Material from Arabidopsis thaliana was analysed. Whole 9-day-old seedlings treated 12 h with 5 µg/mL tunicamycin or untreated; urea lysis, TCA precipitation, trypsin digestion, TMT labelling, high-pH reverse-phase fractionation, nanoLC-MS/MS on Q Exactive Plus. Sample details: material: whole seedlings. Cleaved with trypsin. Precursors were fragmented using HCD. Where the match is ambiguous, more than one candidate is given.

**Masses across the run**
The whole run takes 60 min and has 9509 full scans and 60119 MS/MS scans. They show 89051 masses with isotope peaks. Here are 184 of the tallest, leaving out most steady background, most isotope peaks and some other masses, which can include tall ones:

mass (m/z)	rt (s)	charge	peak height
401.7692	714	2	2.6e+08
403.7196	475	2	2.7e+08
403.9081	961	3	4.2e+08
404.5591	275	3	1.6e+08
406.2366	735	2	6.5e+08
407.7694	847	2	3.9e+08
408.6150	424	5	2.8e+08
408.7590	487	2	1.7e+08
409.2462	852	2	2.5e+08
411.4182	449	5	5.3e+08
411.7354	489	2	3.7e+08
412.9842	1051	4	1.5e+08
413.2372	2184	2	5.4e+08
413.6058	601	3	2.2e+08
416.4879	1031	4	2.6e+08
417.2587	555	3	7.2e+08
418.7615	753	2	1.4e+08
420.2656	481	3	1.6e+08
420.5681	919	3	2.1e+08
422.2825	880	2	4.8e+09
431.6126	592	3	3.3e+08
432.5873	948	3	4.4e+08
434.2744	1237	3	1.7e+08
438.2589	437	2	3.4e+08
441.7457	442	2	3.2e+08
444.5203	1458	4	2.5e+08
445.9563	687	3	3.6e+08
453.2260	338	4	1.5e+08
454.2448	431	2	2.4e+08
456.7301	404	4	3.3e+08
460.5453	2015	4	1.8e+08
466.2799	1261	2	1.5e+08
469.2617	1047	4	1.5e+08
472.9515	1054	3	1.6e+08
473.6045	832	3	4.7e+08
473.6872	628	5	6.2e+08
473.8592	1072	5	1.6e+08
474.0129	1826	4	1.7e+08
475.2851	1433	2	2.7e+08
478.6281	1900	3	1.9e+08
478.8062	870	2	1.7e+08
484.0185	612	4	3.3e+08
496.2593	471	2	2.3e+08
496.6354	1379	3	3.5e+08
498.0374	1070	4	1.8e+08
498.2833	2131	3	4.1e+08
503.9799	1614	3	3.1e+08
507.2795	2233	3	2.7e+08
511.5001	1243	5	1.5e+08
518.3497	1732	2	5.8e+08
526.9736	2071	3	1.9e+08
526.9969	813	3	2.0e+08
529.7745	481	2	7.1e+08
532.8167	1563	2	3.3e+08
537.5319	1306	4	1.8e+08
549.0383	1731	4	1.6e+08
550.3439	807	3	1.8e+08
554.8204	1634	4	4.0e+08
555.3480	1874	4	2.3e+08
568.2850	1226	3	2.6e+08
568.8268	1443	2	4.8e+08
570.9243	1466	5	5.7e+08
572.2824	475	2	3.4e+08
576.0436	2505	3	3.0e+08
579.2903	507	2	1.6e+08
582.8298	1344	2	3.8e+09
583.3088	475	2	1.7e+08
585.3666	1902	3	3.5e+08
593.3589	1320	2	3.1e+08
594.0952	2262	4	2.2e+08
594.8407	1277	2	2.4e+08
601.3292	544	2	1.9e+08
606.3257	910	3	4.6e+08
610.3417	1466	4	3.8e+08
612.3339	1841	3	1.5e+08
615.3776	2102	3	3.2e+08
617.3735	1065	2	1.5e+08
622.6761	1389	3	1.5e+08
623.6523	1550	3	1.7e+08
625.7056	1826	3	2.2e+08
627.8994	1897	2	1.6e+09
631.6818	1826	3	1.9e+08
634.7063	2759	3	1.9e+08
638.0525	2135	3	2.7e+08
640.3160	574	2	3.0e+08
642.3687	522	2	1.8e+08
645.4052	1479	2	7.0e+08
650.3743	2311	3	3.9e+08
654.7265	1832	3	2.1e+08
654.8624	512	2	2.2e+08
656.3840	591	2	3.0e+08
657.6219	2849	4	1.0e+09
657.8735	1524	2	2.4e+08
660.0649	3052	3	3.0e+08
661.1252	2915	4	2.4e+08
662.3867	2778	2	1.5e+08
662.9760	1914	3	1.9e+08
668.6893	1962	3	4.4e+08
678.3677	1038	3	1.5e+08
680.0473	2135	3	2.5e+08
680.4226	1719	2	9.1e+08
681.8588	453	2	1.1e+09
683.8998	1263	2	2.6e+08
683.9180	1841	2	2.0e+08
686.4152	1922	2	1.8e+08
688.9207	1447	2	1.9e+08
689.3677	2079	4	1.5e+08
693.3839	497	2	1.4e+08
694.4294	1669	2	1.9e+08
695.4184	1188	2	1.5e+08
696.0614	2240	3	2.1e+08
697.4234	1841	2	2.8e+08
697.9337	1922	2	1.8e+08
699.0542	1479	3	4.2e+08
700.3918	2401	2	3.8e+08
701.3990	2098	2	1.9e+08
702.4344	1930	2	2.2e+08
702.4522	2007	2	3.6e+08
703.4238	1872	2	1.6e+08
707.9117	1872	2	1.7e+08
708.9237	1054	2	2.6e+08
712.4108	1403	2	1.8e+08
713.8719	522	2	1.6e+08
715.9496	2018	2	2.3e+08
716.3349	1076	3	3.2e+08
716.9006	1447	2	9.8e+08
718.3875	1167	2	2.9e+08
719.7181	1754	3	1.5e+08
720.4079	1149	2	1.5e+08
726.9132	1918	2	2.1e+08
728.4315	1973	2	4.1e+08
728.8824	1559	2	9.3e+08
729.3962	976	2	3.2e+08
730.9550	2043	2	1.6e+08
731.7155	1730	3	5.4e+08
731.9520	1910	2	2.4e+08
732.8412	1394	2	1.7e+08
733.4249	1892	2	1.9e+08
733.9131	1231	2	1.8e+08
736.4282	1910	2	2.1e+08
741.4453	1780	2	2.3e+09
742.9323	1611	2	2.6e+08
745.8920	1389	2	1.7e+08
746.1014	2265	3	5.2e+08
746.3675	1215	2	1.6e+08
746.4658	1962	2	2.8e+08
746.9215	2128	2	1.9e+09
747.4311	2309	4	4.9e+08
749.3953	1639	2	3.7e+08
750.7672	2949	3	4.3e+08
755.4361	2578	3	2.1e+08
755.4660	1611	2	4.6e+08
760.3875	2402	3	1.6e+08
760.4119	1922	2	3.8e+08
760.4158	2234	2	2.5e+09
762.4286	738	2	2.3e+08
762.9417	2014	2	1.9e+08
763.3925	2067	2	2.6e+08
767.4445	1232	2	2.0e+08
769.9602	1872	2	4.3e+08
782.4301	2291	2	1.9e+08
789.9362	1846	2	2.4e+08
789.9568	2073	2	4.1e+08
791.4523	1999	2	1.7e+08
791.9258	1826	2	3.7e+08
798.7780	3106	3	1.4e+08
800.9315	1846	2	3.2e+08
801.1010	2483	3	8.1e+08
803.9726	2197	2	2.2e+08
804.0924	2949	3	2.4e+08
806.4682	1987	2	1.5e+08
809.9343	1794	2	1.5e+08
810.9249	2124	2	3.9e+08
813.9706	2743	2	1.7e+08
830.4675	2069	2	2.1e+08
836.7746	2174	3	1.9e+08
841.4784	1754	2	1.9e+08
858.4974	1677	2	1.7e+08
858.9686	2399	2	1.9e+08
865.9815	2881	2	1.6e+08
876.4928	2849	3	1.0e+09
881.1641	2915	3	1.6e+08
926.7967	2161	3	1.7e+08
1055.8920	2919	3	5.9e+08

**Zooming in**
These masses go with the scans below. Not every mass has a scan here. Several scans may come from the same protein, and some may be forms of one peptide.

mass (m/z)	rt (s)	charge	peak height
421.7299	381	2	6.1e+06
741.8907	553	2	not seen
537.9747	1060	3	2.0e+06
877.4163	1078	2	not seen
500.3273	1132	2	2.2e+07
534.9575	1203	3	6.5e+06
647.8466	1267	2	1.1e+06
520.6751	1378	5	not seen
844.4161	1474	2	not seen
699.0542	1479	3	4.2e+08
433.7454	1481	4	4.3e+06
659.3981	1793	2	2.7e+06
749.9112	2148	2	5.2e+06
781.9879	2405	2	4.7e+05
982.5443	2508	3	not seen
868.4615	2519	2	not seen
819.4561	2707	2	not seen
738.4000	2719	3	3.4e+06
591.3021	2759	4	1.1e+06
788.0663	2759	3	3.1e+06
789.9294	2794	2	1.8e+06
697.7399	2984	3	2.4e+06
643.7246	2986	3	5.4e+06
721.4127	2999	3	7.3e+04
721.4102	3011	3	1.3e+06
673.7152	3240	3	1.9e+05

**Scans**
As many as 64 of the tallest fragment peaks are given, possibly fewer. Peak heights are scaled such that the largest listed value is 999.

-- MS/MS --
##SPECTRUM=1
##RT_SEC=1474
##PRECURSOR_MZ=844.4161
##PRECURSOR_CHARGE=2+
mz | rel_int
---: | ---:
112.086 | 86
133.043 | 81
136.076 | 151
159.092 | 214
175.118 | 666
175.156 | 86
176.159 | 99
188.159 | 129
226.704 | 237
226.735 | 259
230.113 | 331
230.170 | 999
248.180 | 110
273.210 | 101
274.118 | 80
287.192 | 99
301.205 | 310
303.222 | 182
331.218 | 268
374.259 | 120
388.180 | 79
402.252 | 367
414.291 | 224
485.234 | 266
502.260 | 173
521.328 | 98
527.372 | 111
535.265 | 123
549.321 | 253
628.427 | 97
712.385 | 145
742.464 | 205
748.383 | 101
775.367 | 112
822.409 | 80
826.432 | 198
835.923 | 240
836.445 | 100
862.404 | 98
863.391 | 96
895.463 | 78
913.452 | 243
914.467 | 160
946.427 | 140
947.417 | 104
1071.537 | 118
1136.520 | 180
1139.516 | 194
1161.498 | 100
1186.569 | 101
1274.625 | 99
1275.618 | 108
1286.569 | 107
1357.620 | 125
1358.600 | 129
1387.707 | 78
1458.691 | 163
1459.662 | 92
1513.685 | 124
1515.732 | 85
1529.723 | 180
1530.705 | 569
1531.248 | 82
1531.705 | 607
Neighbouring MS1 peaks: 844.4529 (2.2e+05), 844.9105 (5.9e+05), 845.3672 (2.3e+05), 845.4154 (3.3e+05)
Peak labels: tag ion 230.170; y1 175.118; b2 402.252; b1 331.218; y4-17 485.234; b3 549.321; b6 913.452; imm. W 159.092; b5 826.432; y9 1139.516; a1 303.222; y4 502.260; b6 isotope 914.467; imm. Y 136.076; b4 712.385; y11 isotope 1358.600; y11 1357.620; b11 1513.685; a2 374.259; y6 775.367; y10 1286.569; b8 1186.569; a3 521.328; y7 862.404; imm. R-17 112.086; y6^2+ 388.180; b6-18 895.463
Possible identities:
1. (+229.16)-TAFYNSWSPTER (99%)

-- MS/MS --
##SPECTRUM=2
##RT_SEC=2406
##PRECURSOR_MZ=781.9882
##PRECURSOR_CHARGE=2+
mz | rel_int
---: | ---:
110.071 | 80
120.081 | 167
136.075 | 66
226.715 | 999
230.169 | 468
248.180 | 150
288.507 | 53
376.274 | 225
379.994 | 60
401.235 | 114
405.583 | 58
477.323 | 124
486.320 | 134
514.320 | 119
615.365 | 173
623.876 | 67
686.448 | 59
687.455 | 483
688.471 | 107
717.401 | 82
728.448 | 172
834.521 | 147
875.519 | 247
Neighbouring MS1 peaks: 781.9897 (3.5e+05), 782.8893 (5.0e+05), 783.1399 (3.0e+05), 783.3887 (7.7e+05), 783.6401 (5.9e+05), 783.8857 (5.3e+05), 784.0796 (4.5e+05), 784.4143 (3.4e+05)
Peak labels: y4 687.455; tag ion 230.169; b6 875.519; y1 376.274; b4 615.365; b5 728.448; imm. F 120.081; y5 834.521; a3 486.320; y2 477.323; b3 514.320; b2 401.235
Possible identities:
1. (+229.16)-GNITLFPLTK(+229.16) at M+1 (99%)

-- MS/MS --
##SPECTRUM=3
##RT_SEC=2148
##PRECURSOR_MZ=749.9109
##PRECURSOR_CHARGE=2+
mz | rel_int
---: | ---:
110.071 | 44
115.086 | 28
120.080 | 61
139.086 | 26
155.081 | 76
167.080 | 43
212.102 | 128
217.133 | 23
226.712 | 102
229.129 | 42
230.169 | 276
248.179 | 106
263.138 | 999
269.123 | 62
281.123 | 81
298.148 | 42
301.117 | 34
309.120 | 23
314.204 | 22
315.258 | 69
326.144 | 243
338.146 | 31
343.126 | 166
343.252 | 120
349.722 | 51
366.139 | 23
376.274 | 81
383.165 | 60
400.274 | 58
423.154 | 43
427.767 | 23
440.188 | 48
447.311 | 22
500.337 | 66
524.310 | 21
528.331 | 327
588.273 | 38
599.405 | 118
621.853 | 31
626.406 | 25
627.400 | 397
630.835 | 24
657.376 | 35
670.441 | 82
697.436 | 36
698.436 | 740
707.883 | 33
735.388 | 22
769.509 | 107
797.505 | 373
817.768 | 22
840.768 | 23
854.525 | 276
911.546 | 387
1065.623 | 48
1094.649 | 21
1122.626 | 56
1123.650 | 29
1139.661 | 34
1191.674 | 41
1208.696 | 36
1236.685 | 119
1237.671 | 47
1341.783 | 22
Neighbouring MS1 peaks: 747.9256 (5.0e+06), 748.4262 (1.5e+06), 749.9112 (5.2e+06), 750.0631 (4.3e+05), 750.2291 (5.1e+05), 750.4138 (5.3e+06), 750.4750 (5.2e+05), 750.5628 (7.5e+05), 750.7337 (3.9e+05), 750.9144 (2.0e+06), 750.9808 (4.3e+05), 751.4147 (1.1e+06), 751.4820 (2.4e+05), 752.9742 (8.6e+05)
Peak labels: y2 263.138; b5 698.436; b4 627.400; b8 911.546; b6 797.505; b3 528.331; tag ion 230.169; b7 854.525; internal PGGN 326.144; internal NP 212.102; b1 343.252; b12 1236.685; a4 599.405; a6 769.509; a5 670.441; internal GP 155.081; a1 315.258; a3 500.337; internal GNP 269.123; imm. F 120.080; b2 400.274; b10 1065.623; b12 isotope 1237.671; y6 588.273; a12 1208.696
Possible identities:
1. (+229.16)-IGQVAVGGPGGNPF (99%)

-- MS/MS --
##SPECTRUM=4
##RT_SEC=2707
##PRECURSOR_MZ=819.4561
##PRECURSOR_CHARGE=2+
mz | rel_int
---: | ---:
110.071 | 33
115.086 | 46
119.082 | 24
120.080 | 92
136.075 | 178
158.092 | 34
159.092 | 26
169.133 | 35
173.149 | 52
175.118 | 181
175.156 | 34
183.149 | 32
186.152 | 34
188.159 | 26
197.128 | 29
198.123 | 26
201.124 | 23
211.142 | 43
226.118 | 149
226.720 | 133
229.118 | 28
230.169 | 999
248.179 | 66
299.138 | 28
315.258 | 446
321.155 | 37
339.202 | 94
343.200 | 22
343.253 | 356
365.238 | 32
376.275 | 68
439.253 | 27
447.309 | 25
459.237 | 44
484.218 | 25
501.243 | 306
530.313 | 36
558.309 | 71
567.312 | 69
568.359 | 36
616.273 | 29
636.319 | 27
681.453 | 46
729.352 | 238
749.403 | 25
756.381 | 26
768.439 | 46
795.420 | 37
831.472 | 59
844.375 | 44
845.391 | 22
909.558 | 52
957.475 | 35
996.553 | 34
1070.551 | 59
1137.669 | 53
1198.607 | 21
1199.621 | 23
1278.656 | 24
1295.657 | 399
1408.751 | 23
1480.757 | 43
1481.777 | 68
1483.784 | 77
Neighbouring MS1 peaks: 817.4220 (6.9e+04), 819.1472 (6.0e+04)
Peak labels: tag ion 230.169; a1 315.258; y10 1295.657; b1 343.253; y3 501.243; y5 729.352; y1 175.118; imm. Y 136.075; internal PQ 226.118; internal PQL 339.202; internal PQLLD 567.312; y8 1070.551; b8 1137.669; b6 909.558; b4 681.453; y6 844.375; y2-17 321.155; b3 568.359; y7 957.475; y1-17 158.092; y4 616.273; internal LD 229.118; internal PQ-28 198.123; y3-17 484.218; y9 isotope 1199.621; internal LD-28 201.124; y6 isotope 845.391; y9 1198.607
Possible identities:
1. (+229.16)-IPQLLDLDYYR (99%)

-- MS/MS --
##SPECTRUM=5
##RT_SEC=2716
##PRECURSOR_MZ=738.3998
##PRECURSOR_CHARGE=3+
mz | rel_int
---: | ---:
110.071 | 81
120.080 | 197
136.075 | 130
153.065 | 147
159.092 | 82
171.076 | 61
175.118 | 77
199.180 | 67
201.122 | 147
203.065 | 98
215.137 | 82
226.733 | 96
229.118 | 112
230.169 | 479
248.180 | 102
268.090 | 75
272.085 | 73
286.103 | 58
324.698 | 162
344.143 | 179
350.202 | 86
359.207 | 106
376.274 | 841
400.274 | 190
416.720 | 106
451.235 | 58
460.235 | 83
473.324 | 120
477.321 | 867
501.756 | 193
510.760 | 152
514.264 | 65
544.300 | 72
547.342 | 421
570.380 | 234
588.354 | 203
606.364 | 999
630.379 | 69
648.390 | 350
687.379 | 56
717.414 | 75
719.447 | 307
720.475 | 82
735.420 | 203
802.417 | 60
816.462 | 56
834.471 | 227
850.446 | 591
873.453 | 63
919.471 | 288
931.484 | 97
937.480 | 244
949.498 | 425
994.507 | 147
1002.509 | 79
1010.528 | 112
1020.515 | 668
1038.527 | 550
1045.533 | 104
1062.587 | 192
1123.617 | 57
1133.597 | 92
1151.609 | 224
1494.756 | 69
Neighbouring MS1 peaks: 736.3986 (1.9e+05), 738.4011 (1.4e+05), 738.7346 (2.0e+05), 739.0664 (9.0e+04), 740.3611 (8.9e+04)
Peak labels: y3 606.364; y2 477.321; y1 376.274; b8-18 1020.515; b6 850.446; b8 1038.527; tag ion 230.169; y6 949.498; b3 547.342; b4 648.390; y4 719.447; b7-18 919.471; b7 937.480; y5 834.471; b9 1151.609; y3-18 588.354; b5 735.420; imm. F 120.080; y7 1062.587; b2 400.274; internal LDD 344.143; internal LD-28 201.122; a8 1010.528; internal LD 229.118; internal SD 203.065; y6-18 931.484; b9-18 1133.597; internal TL 215.137; b5-18 717.414; b4-18 630.379; b12 1494.756; a9 1123.617; y5-18 816.462
Possible identities:
1. (+229.16)-GLFTSDSTLLDDIETK(+229.16) (99%)

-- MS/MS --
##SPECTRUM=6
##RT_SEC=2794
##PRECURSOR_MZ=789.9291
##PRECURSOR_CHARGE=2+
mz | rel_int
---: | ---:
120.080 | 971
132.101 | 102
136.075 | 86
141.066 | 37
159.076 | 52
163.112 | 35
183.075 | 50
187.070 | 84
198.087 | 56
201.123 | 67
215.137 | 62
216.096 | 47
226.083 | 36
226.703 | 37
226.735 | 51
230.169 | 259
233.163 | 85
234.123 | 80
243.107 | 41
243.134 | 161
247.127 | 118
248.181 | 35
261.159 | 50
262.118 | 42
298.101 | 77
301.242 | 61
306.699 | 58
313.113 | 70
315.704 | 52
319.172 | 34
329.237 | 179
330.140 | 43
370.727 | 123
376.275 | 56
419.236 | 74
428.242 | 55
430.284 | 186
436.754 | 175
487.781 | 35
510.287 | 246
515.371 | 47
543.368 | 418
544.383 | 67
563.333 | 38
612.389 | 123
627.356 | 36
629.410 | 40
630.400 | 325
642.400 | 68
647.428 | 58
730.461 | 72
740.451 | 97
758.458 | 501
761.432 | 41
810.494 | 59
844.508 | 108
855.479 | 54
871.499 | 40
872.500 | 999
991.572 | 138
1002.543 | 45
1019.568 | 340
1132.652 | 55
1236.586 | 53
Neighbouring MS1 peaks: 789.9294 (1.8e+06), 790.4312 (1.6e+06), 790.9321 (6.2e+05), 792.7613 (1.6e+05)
Peak labels: b6 872.500; imm. F 120.080; b5 758.458; b3 543.368; b7 1019.568; b4 630.400; tag ion 230.169; b2 430.284; b1 329.237; internal LE 243.134; a7 991.572; b4-18 612.389; y2 247.127; a6 844.508; y1 132.101; b5-18 740.451; internal FL-28 233.163; internal AD 187.070; internal NF-28 234.123; a5 730.461; internal LS 201.123; internal TL 215.137; a1 301.242; internal SQ-18 198.087; b8 1132.652; b6-17 855.479; internal AD-28 159.076; internal FL 261.159; internal SQ 216.096; a3 515.371; b7-17 1002.543; internal SQN 330.140; internal NF 262.118; internal QN 243.107
Possible identities:
1. (+229.16)-VTLSQNFLEADI (99%)

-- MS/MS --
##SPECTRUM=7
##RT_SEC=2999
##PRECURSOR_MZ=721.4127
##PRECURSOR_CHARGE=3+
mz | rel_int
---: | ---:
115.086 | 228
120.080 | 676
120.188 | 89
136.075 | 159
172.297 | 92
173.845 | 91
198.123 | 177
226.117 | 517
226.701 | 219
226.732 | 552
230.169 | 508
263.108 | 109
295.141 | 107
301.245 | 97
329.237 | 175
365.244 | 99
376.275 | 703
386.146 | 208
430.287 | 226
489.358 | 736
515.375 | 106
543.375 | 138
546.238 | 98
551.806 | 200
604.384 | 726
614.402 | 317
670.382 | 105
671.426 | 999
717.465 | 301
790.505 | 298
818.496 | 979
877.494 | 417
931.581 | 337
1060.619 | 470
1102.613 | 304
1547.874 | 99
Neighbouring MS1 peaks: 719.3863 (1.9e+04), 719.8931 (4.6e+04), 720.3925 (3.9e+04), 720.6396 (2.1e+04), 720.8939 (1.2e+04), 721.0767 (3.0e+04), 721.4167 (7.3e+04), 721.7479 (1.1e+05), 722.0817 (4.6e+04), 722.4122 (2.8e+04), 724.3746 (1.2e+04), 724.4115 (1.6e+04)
Peak labels: b5 671.426; b6 818.496; y2 489.358; y3 604.384; y1 376.275; imm. F 120.080; internal PQ 226.117; tag ion 230.169; b8 1060.619; y5 877.494; b7 931.581; b4 614.402; y7 1102.613; y4 717.465; a6 790.505; b2 430.287; internal PQC(+57.02) 386.146; y7^2+ 551.806; internal PQ-28 198.123; b1 329.237; b3 543.375; a3 515.375; a1 301.245
Possible identities:
1. (+229.16)-VTLAGFLEPQC(+57.02)LDLK(+229.16) (99%)

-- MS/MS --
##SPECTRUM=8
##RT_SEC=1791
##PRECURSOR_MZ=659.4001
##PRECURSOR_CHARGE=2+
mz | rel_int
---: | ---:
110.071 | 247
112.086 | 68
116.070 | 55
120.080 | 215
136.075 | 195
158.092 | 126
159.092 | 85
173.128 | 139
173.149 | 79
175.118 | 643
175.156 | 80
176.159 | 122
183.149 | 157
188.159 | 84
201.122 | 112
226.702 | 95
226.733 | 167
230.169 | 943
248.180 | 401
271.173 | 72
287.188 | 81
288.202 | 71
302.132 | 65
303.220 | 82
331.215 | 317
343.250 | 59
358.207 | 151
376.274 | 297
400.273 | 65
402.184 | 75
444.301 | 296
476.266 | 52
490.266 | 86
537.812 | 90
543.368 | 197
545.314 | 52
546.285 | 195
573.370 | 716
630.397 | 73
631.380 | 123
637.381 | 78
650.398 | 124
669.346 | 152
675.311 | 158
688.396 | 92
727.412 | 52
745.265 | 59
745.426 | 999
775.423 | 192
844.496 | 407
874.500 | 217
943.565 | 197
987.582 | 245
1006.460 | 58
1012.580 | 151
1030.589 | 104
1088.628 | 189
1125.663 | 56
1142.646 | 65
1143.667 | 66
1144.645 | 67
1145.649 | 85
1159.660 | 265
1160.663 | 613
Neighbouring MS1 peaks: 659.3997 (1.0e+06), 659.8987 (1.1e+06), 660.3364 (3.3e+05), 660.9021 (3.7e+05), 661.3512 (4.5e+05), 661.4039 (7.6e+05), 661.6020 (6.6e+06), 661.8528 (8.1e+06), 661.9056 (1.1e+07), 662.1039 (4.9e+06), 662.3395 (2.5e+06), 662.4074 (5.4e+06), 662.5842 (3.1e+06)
Peak labels: b5 745.426; tag ion 230.169; y5 573.370; y1 175.118; b6 844.496; b1 331.215; b2 444.301; y9 987.582; y8 874.500; b3 543.368; b7 943.565; y7 775.423; y3-17 358.207; b8-18 1012.580; internal SI-28 173.128; y1-17 158.092; p-18^2+ 650.398; internal SI 201.122; b8 1030.589; y6 688.396; a1 303.220; y5^2+ 287.188; b4 630.397; y2-17 271.173; y2 288.202; imm. R-17 112.086; b9 1143.667; internal VSD 302.132; b9-18 1125.663; b5-18 727.412
Possible identities:
1. (+229.16)-TLVSDVVSIR (99%)

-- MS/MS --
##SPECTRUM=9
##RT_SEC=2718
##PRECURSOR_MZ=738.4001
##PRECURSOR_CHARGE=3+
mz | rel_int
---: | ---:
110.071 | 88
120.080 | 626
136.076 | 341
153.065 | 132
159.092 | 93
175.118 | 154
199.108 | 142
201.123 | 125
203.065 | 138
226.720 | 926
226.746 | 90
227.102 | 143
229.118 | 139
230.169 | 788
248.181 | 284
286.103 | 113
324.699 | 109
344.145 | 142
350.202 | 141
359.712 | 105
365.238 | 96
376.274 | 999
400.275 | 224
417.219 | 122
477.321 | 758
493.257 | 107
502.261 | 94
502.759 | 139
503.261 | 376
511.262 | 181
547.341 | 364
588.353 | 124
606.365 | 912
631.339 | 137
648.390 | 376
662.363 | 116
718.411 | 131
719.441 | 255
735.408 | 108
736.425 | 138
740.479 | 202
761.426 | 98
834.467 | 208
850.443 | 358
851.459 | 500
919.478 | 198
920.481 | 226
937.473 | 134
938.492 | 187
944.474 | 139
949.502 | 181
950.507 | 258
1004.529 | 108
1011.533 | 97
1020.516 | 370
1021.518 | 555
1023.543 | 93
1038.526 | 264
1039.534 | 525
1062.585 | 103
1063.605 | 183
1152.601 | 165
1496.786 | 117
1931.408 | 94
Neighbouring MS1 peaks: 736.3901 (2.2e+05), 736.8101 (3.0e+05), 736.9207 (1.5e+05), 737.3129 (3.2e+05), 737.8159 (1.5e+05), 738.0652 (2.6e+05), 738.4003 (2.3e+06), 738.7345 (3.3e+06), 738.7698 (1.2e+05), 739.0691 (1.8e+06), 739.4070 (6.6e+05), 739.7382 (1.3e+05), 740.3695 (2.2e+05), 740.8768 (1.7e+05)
Same precursor as scan 5 and at about the same time. Shared peaks include scan 5's b8, y1, y2, y3, y4, y5, y6 and y7.
Peak labels: y1 376.274; y3 606.365; tag ion 230.169; y2 477.321; imm. F 120.080; b4 648.390; b8-18 1020.516; b3 547.341; b6 850.443; b8 1038.526; y4 719.441; b7-18 isotope 920.481; b2 400.275; y5 834.467; b7-18 919.478; y6 949.502; internal LDD 344.145; internal LD 229.118; internal SD 203.065; b7 937.473; internal LD-28 201.123; y3-18 588.353; y7 1062.585
Possible identities:
1. (+229.16)-GLFTSDSTLLDDIETK(+229.16) (99%)

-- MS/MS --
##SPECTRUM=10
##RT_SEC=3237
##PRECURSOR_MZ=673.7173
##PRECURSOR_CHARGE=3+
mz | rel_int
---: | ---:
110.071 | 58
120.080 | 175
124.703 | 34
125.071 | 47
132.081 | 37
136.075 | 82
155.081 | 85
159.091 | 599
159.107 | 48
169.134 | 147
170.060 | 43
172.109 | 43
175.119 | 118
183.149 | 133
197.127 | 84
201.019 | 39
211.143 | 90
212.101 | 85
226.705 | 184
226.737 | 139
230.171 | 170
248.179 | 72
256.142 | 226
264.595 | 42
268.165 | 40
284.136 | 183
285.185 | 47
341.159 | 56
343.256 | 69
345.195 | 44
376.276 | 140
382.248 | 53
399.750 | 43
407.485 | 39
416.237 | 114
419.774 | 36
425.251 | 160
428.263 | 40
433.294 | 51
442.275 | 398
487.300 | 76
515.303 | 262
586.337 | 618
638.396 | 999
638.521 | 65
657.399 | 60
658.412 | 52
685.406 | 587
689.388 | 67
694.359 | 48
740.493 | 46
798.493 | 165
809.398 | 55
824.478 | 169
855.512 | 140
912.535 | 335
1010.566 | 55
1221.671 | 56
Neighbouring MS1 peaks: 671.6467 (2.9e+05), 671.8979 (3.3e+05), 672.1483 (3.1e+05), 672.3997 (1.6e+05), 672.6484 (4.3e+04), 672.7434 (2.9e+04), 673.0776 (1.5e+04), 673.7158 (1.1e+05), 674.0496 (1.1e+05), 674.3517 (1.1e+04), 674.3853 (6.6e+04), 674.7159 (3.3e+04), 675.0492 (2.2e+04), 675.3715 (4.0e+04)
Peak labels: y6 638.396; b4 586.337; imm. W 159.091; b5 685.406; y4 442.275; b8 912.535; b3 515.303; internal PW-28 256.142; internal PW 284.136; tag ion 230.171; y7 824.478; b6 798.493; y4-17 425.251; internal PV-28 169.134; b7 855.512; internal PL-28 183.149; y1 175.119; b2 416.237; internal PL 211.143; internal GP 155.081; internal GGP 212.101; internal PV 197.127; a3 487.300; internal GPW 341.159; y11 1221.671; y8 1010.566; b1 345.195; internal PLG 268.165
Possible identities:
1. (+229.16)-DAVAVIGGPWWPVPLGR (99%)

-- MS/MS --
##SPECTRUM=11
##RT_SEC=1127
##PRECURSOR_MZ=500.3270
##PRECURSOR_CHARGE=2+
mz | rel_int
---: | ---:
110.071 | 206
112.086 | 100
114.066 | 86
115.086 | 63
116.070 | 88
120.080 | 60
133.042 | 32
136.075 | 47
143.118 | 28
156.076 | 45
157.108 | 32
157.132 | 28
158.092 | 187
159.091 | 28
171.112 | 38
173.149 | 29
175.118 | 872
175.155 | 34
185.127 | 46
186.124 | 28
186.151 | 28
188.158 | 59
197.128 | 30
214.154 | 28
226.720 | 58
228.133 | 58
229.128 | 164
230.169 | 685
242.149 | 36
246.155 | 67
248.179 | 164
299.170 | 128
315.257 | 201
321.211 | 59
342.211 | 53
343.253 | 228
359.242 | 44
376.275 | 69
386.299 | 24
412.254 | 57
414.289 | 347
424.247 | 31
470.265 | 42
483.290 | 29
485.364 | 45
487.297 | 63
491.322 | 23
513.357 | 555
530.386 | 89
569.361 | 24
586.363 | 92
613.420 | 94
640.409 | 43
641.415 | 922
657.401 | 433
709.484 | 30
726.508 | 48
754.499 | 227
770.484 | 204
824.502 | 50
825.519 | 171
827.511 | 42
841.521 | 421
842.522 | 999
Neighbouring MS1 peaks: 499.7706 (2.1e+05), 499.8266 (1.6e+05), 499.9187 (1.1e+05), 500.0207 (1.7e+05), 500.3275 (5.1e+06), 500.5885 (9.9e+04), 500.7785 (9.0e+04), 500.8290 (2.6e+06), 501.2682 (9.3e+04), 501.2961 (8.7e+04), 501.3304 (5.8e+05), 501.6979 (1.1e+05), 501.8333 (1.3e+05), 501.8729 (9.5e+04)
Peak labels: b4 641.415; y1 175.118; tag ion 230.169; b3 513.357; y6 657.401; b2 414.289; b1 343.253; b5 754.499; a1 315.257; y1-17 158.092; y2-17 229.128; internal AVQ 299.170; imm. R-17 112.086; a4 613.420; y5 586.363; y2 246.155; y4 487.297; internal VQ 228.133; internal AVQI 412.254; y3-17 342.211; a5 726.508; internal IA 185.127; a3 485.364; y3 359.242; y4-17 470.265; internal AV 171.112; internal QI 242.149; y1-18 157.108; internal IA-28 157.132; internal AV-28 143.118; internal QI-28 214.154; a2 386.299; p-18^2+ 491.322
Possible identities:
1. (+229.16)-IAVQIAR (99%)

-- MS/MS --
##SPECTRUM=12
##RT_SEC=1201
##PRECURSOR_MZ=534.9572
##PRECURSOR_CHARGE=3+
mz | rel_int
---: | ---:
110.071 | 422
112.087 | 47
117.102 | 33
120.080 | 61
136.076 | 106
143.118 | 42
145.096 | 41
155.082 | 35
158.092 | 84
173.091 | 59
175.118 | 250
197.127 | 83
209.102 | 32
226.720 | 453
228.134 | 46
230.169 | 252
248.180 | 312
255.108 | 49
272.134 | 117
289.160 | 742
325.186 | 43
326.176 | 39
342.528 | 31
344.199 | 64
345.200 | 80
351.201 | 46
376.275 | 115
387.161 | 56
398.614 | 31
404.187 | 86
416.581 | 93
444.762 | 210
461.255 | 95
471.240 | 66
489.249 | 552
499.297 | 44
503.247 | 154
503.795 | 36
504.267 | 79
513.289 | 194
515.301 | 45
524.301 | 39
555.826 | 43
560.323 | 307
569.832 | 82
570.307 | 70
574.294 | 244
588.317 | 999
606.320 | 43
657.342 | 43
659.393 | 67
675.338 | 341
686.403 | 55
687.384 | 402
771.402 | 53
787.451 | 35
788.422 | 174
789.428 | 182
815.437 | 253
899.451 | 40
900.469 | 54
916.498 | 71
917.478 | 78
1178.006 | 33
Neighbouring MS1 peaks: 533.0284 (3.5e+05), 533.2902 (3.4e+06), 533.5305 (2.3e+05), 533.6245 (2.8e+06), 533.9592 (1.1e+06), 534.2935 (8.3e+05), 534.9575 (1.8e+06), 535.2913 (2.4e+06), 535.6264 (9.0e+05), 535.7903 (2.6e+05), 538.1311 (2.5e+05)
Peak labels: b4 588.317; y2 289.160; b3 489.249; b5 687.384; y6 675.338; a4 560.323; b6 815.437; tag ion 230.169; y1 175.118; y5 574.294; y7 788.422; y2-17 272.134; a3 461.255; y3 404.187; y1-17 158.092; b1 345.200; b4-18 570.307; a5 659.393; b3-18 471.240; internal TA 173.091; y3-17 387.161; y7-17 771.402; imm. R-17 112.087; internal VQ 228.134; internal TA-28 145.096; y8-17 899.451; internal TA-18 155.082; a6 787.451
Possible identities:
1. (+229.16)-DGSVVQLTAVDNR (99%)

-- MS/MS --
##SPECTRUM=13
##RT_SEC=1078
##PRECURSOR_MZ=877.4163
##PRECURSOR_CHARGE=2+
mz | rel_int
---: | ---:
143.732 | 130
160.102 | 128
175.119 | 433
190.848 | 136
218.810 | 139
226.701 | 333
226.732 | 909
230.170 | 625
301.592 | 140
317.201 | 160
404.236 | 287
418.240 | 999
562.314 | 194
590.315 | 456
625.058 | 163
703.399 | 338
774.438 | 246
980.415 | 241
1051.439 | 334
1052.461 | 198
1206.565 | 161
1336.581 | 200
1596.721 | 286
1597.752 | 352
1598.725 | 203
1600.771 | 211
Peak labels: y4 418.240; tag ion 230.170; b3 590.315; y1 175.119; b4 703.399; y10 1051.439; b2 404.236; b5 774.438; y9 980.415; b10 1336.581; a3 562.314; b1 317.201
Possible identities:
1. (+229.16)-SSWIATGC(+57.02)EDGSVR (99%)

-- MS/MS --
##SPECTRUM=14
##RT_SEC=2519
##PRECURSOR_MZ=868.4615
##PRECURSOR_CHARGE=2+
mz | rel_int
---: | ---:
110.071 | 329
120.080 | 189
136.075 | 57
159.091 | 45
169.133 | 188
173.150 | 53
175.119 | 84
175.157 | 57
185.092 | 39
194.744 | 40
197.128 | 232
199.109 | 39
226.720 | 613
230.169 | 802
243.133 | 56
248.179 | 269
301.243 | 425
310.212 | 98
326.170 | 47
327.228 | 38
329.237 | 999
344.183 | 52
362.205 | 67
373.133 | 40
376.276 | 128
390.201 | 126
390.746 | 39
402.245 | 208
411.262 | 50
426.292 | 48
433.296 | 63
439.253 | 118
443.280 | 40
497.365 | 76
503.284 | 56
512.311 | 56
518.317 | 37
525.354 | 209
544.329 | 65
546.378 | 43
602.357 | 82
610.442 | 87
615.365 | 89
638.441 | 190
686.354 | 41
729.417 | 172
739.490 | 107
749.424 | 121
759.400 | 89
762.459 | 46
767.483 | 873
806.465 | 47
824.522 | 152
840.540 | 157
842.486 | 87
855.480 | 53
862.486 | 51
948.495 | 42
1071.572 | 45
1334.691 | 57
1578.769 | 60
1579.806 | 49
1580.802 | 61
Peak labels: tag ion 230.169; y4 402.245; imm. F 120.080; b1 390.201; b4 749.424; y7 759.400; y1 175.119; b3 602.357; a1 362.205; b9 1334.691; b2 503.284
Possible identities:
1. (+229.16)-C(+57.02)IVFIDEIDAVGR (90%)

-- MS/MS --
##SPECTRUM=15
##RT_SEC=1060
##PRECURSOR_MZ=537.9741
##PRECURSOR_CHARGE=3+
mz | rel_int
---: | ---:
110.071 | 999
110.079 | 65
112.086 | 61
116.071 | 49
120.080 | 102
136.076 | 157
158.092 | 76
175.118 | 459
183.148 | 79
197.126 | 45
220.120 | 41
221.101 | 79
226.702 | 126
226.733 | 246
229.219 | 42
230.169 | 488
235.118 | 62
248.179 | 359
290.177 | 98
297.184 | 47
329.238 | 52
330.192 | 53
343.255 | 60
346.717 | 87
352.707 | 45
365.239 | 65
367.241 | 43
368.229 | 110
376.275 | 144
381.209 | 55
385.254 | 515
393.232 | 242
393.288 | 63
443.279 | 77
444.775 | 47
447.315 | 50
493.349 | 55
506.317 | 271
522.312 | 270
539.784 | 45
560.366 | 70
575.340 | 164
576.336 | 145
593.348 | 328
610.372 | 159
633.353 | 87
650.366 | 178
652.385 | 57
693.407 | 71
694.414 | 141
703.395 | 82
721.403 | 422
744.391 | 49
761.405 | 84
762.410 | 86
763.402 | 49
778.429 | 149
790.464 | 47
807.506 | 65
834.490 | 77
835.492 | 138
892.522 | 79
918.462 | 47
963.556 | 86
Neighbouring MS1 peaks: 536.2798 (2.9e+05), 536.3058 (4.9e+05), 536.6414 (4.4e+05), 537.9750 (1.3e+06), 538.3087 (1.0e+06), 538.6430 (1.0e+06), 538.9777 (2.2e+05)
Peak labels: imm. H 110.071; y3 385.254; tag ion 230.169; y1 175.118; b4 721.403; b3 593.348; b2 506.317; y4 522.312; b1 393.232; y5 650.366; b3-18 575.340; imm. Y 136.076; y6 778.429; y3-17 368.229; y6-17 761.405; b4-18 703.395; b5 834.490; y1-17 158.092; a4 693.407; a1 365.239; internal HP 235.118; imm. R-17 112.086; y6-17^2+ 381.209; y3-18 367.241
Possible identities:
1. (+229.16)-YLSQLQQHPLR (99%)

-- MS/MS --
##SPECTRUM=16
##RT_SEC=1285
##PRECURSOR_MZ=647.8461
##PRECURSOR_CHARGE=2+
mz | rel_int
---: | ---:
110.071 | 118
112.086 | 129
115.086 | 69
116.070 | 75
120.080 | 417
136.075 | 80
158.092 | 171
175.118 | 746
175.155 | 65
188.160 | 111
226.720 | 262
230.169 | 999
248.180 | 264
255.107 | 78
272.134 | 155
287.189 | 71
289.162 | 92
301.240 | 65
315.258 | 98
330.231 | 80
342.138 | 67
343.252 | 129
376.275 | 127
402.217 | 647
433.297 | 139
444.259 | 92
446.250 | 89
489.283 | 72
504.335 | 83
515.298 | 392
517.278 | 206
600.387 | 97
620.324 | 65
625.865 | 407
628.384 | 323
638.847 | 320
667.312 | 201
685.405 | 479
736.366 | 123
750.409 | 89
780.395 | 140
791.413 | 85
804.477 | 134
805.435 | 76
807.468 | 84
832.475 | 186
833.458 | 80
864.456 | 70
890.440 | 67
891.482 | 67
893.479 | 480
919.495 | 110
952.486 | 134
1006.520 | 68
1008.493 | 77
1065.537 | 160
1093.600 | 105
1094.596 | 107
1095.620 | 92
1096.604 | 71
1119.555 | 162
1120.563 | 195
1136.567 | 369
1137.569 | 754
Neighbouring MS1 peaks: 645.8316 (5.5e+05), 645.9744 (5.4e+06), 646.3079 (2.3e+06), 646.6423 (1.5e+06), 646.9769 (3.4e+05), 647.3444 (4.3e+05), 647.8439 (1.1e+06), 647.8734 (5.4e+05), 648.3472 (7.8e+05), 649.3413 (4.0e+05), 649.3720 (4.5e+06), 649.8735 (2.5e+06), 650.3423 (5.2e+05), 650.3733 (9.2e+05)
Peak labels: tag ion 230.169; y1 175.118; b2 402.217; y8 893.479; b5 685.405; imm. F 120.080; b3 515.298; b4 628.384; p-18^2+ 638.847; y6 667.312; b9 1120.563; b6 832.475; y1-17 158.092; y2-17 272.134; y7 780.395; a6 804.477; imm. R-17 112.086; b7 919.495; a4 600.387; y2 289.162; y9 1008.493; b1 287.189; b8 1006.520
Possible identities:
1. (+229.16)-GDLIGFSSNR (99%)

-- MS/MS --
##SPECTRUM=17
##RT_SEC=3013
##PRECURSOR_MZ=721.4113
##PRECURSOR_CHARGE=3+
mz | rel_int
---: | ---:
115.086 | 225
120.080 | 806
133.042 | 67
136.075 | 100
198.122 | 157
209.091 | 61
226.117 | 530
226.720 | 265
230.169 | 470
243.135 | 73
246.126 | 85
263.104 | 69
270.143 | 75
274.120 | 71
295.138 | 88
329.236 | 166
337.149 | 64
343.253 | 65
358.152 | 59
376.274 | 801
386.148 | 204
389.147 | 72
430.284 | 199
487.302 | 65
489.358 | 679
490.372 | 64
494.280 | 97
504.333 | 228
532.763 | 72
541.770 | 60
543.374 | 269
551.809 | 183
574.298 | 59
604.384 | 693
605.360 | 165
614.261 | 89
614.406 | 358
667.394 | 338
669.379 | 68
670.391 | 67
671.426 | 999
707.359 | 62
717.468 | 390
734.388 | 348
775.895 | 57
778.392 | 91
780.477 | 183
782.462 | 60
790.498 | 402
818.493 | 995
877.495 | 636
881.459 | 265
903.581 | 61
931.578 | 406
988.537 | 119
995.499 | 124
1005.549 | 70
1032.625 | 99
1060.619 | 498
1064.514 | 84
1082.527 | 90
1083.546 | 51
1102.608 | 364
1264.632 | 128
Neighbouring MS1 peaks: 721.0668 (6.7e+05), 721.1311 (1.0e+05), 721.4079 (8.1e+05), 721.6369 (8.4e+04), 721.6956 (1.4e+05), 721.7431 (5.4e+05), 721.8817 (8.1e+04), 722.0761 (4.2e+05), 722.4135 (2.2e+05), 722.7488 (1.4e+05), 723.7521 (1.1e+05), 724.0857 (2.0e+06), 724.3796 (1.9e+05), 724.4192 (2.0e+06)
The same precursor as scan 7 and at about the same time. Recurring here: scan 7's b8, y1, y2, y3, y4, y5, y7 and y7^2+.
Peak labels: b5 671.426; b6 818.493; imm. F 120.080; y1 376.274; y3 604.384; y2 489.358; y5 877.495; internal PQ 226.117; b8 1060.619; tag ion 230.169; b7 931.578; a6 790.498; y4 717.468; y7 1102.608; b4 614.406; internal PQC(+57.02) 386.148; b2 430.284; y7^2+ 551.809; b1 329.236; internal PQ-28 198.122; y6-17 988.537; a8 1032.625; y6-18^2+ 494.280; internal PQC(+57.02)LD 614.261; internal C(+57.02)L-28 246.126; internal LE 243.135; internal C(+57.02)LD 389.147; internal C(+57.02)L 274.120; y6 1005.549; imm. C(cam) 133.042; a7 903.581
Possible identities:
1. (+229.16)-VTLAGFLEPQC(+57.02)LDLK(+229.16) (99%)

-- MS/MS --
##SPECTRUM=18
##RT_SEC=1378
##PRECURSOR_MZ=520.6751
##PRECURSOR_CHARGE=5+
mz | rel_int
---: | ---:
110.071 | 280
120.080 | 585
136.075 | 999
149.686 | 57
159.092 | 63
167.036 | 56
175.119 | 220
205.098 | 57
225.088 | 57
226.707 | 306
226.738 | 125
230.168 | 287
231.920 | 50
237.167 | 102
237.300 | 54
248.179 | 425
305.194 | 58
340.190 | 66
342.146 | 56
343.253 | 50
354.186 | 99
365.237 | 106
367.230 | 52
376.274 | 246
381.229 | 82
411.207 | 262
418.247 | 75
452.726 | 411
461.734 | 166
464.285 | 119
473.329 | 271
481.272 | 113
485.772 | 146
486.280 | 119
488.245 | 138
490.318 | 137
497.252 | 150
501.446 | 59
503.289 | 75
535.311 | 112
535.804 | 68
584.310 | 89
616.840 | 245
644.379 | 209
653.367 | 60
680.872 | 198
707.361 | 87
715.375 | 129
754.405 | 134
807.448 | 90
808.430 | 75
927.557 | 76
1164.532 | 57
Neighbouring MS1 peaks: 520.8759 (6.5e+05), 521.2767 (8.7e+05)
Peak labels: imm. Y 136.075; imm. F 120.080; b6-18^2+ 452.726; tag ion 230.168; imm. H 110.071; b5^2+ 411.207; y11^2+ 616.840; y1 175.119; y13^2+ 680.872; b6^2+ 461.734; b7^2+ 497.252; y9^2+ 485.772; b7-18^2+ 488.245; y14^2+ 754.405; y7 715.375; y9^2+ isotope 486.280; b2 481.272; y10^2+ 535.311; b4^2+ 354.186; b4 707.361; y5 503.289; y10^2+ isotope 535.804; internal FG 205.098; b1 367.230
Possible identities:
1. (+229.16)-HNPENTAVFGAYVVRPDGTGLR (99%)

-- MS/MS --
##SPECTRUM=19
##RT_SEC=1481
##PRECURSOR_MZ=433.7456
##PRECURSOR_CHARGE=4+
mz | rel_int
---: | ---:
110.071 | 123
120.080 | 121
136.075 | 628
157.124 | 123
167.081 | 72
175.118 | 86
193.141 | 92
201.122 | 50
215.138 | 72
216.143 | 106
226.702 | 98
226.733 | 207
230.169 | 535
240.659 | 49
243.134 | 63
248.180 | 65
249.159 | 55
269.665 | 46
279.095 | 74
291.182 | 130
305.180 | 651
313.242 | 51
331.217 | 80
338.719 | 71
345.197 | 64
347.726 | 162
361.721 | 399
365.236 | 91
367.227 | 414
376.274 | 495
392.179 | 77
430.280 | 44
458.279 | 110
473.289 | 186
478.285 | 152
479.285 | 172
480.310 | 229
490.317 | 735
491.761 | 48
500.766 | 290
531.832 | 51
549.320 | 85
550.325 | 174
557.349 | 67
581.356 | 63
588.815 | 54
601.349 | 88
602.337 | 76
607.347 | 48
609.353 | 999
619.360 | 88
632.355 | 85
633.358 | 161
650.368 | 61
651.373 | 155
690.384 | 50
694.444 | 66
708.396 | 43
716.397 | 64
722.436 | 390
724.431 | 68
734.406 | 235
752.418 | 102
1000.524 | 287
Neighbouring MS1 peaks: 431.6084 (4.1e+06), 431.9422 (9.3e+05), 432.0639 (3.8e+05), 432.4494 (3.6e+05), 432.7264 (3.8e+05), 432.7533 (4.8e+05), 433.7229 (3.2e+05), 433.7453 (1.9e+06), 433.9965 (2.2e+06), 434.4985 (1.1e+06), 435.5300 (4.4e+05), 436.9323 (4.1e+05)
Peak labels: b3 609.353; y2 490.317; b3^2+ 305.180; imm. Y 136.075; tag ion 230.169; y1 376.274; b1 367.227; b4^2+ 361.721; b4 722.436; b6^2+ 500.766; b6 1000.524; b2 480.310; y2-17 473.289; imm. H 110.071; y3 619.360; y3-18 601.349; internal IYD 392.179; y3-17 602.337; internal YD 279.095; internal IE-28 215.138; a4 694.444; internal IE 243.134; a3 581.356; b2^2+ 240.659; b6-18^2+ 491.761
Possible identities:
1. (+229.16)-HIEIYDLENK(+229.16) (99%)

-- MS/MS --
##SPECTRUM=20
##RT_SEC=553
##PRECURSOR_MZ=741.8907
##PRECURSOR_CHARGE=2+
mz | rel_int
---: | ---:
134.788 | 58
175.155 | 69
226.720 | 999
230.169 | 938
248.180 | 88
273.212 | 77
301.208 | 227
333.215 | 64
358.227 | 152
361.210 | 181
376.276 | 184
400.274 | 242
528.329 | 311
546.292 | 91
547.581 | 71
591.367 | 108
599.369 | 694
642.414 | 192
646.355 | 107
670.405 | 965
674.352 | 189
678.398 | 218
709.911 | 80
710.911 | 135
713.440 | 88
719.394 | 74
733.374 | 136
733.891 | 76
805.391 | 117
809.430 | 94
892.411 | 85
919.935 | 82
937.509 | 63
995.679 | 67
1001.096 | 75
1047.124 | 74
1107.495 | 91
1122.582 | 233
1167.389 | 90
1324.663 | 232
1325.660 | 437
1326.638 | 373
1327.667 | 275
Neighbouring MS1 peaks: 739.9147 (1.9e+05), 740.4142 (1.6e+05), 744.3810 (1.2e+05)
Peak labels: tag ion 230.169; y8 1122.582; y4 678.398; b4 674.352; y1 376.276; b1 361.210; p-17^2+ 733.374; b5 805.391; y3 591.367; a4 646.355; y5 809.430; b8 1107.495; b3 546.292; b6 892.411; a1 333.215; y6 937.509
Possible identities:
1. (+229.16)-MGQQMSSQK(+229.16) (99%)

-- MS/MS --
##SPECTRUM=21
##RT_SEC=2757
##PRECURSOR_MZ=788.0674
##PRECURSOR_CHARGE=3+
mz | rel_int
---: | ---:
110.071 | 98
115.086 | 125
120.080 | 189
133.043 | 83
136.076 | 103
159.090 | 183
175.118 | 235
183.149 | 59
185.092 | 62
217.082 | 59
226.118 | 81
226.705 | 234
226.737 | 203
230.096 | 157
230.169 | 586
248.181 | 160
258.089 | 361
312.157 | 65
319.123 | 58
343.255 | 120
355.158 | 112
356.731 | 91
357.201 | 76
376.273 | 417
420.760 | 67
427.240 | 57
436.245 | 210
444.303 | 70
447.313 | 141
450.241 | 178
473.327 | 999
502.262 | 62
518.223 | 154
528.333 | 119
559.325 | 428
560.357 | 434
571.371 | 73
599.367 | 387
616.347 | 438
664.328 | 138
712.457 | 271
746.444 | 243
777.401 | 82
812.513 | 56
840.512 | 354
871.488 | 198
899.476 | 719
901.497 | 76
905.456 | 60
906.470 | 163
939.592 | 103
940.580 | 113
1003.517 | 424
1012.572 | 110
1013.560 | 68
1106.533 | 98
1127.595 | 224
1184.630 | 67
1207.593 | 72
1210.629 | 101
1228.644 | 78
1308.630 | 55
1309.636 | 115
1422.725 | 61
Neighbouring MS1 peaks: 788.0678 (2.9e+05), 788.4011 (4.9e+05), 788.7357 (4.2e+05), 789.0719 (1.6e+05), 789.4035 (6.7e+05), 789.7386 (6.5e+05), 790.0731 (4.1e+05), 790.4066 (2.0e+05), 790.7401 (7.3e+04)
Peak labels: y2 473.327; b6 899.476; tag ion 230.169; b4 616.347; y3 560.357; b3 559.325; y6 1003.517; y1 376.273; internal PC(+57.02) 258.089; y4 746.444; b8 1127.595; a6 871.488; imm. W 159.090; y5 906.470; internal PC(+57.02)-28 230.096; b1 343.255; b7 1012.572; b9-18 1210.629; imm. C(cam) 133.043; b9 1228.644; b2 444.303; b7 isotope 1013.560; y6^2+ 502.262; internal SP 185.092; internal TD 217.082
Possible identities:
1. (+229.16)-LTDGPWIDTMPC(+57.02)WSPK(+229.16) (99%)
Probable second peptide in the scan: (+229.16)-LANALQVLTTSNQLSSSLDR, charge 3, m/z 787.43; its peaks: y1 175.118; b3 528.333; b4 599.367; y6 664.328; b5 712.457; y7 777.401; b6 840.512; y8 905.456; b7 939.592; y10 1106.533; y11 1207.593; y12 1308.630

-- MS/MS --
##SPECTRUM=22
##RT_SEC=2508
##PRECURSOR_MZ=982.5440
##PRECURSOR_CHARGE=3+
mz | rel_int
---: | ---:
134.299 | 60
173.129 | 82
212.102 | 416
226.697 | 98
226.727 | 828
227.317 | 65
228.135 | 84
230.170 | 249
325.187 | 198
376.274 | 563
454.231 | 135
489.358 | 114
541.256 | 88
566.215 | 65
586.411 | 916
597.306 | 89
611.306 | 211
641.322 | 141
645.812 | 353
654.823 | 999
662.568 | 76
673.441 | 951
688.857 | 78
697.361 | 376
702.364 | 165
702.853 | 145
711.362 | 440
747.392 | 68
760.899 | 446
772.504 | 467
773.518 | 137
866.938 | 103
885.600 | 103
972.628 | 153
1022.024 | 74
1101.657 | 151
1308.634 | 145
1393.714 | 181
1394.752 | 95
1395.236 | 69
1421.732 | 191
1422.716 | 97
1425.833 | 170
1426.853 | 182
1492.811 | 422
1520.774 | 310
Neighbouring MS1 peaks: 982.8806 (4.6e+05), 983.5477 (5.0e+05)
Peak labels: b10^2+ 654.823; y4 673.441; y3 586.411; y1 376.274; y5 772.504; b12^2+ 760.899; b11^2+ 711.362; internal PN 212.102; b10-18^2+ 645.812; b12 1520.774; tag ion 230.170; b9^2+ 611.306; internal PNI 325.187; b11 1421.732; y11 isotope 1426.853; a11 1393.714; y11 1425.833; b4-17 702.364; y7 972.628; y8 1101.657; b11-17^2+ 702.853; b10 1308.634; y5 isotope 773.518; b6^2+ 454.231; y2 489.358; y6 885.600; b11 isotope 1422.716; internal PNIES 541.256; internal NI 228.135; b17-18^2+ 1022.024
Possible identities:
1. (+229.16)-FRGESTQGESIVPNIESIVSPIK(+229.16) (99%)

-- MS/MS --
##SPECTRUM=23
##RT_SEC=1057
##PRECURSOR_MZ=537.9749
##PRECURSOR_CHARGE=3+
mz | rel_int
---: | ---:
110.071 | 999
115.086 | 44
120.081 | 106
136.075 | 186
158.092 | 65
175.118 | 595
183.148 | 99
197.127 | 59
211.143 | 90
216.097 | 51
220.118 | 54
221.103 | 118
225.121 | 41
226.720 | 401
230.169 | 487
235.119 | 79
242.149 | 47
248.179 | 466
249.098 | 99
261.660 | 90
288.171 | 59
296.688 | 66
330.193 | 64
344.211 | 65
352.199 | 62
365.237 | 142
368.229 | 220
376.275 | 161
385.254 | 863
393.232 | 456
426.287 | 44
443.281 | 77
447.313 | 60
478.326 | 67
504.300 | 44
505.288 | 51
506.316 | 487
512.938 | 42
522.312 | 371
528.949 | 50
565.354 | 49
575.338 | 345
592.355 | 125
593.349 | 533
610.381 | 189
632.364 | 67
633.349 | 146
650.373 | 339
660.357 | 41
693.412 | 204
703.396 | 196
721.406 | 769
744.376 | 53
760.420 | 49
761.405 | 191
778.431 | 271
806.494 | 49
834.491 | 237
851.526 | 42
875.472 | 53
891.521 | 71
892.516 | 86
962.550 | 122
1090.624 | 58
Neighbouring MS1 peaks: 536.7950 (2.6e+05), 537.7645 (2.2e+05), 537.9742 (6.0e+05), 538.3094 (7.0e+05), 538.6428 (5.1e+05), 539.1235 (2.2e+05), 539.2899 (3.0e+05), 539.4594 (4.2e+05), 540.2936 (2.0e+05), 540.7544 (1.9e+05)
Same precursor as scan 15 and at about the same time. Shared peaks include that scan's b3, b4, b5, y1, y3, y4, y5 and y6.
Peak labels: imm. H 110.071; y3 385.254; b4 721.406; y1 175.118; b3 593.349; tag ion 230.169; b2 506.316; b1 393.232; y4 522.312; b3-18 575.338; y5 650.373; y6 778.431; b5 834.491; y3-17 368.229; a4 693.412; b4-18 703.396; y6-17 761.405; imm. Y 136.075; y5-17 633.349; a1 365.237; b6 962.550; internal PL-28 183.148; internal PL 211.143; y4^2+ 261.660; internal HP 235.119; y7 891.521; a2 478.326; y1-17 158.092; internal SQ 216.097; y4-17 505.288; a3 565.354; a5 806.494; internal QL 242.149; y4-18 504.300
Possible identities:
1. (+229.16)-YLSQLQQHPLR (99%)

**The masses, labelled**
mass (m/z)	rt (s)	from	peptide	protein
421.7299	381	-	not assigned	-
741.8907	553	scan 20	(+229.16)-MGQQMSSQK(+229.16)	FTSH1
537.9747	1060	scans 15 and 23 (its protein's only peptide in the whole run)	(+229.16)-YLSQLQQHPLR	PMP22 (rests on one peptide)
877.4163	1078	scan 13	(+229.16)-SSWIATGC(+57.02)EDGSVR	hypothetical protein (A0A7G2F0P1)
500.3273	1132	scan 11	(+229.16)-IAVQIAR	hypothetical protein (A0A7G2F0P1)
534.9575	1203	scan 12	(+229.16)-DGSVVQLTAVDNR	FTSH1
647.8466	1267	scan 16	(+229.16)-GDLIGFSSNR	hypothetical protein (A0A7G2F0P1)
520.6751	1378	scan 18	(+229.16)-HNPENTAVFGAYVVRPDGTGLR	hypothetical protein (A0A7G2F0P1)
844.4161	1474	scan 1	(+229.16)-TAFYNSWSPTER	hypothetical protein (A0A7G2F0P1)
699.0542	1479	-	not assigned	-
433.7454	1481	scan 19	(+229.16)-HIEIYDLENK(+229.16)	hypothetical protein (A0A7G2F0P1)
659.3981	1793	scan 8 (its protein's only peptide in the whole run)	(+229.16)-TLVSDVVSIR	SWI3B (rests on one peptide)
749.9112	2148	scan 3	(+229.16)-IGQVAVGGPGGNPF	FTSH1
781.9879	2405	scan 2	(+229.16)-GNITLFPLTK(+229.16) at M+1	hypothetical protein (A0A7G2F0P1)
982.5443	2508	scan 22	(+229.16)-FRGESTQGESIVPNIESIVSPIK(+229.16)	hypothetical protein (A0A7G2F0P1)
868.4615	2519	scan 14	(+229.16)-C(+57.02)IVFIDEIDAVGR	FTSH1 (or a close relative)
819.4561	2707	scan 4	(+229.16)-IPQLLDLDYYR	PER1
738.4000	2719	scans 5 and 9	(+229.16)-GLFTSDSTLLDDIETK(+229.16)	PER1
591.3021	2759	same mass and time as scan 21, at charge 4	(+229.16)-LTDGPWIDTMPC(+57.02)WSPK(+229.16)	hypothetical protein (A0A7G2F0P1)
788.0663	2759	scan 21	(+229.16)-LTDGPWIDTMPC(+57.02)WSPK(+229.16)	hypothetical protein (A0A7G2F0P1)
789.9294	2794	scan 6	(+229.16)-VTLSQNFLEADI	At5g18400
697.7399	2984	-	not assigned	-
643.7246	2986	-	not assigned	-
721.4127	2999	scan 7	(+229.16)-VTLAGFLEPQC(+57.02)LDLK(+229.16)	At5g18400
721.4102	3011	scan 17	(+229.16)-VTLAGFLEPQC(+57.02)LDLK(+229.16)	At5g18400
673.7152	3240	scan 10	(+229.16)-DAVAVIGGPWWPVPLGR	PER1

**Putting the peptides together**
- Scans 1, 2, 11, 13, 16, 18, 19, 21 and 22: 9 peptides of hypothetical protein (AT9943_LOCUS14584, A0A7G2F0P1). These scans cover residues 270-279, 311-333, 384-395, 411-417, 489-536, 1208-1217 and 1421-1434 of its 1947 residues.
- Scans 3, 12, 14 and 20: 4 peptides of ATP-dependent zinc metalloprotease FTSH 1, chloroplastic (FTSH1, Q39102). These scans cover residues 156-168, 356-368 and 626-648 of its 716 residues. 1 of the peptides could also come from a close relative.
- Scans 4, 5, 9 and 10: 3 peptides of Peroxidase 1 (PER1, P0DI10). These scans cover residues 22-32, 129-145 and 262-277 of its 325 residues.
- Scans 6, 7 and 17: 2 peptides of Anamorsin homolog (At5g18400, Q8L7Z3). These scans cover residues 112-126 and 261-272 of its 272 residues.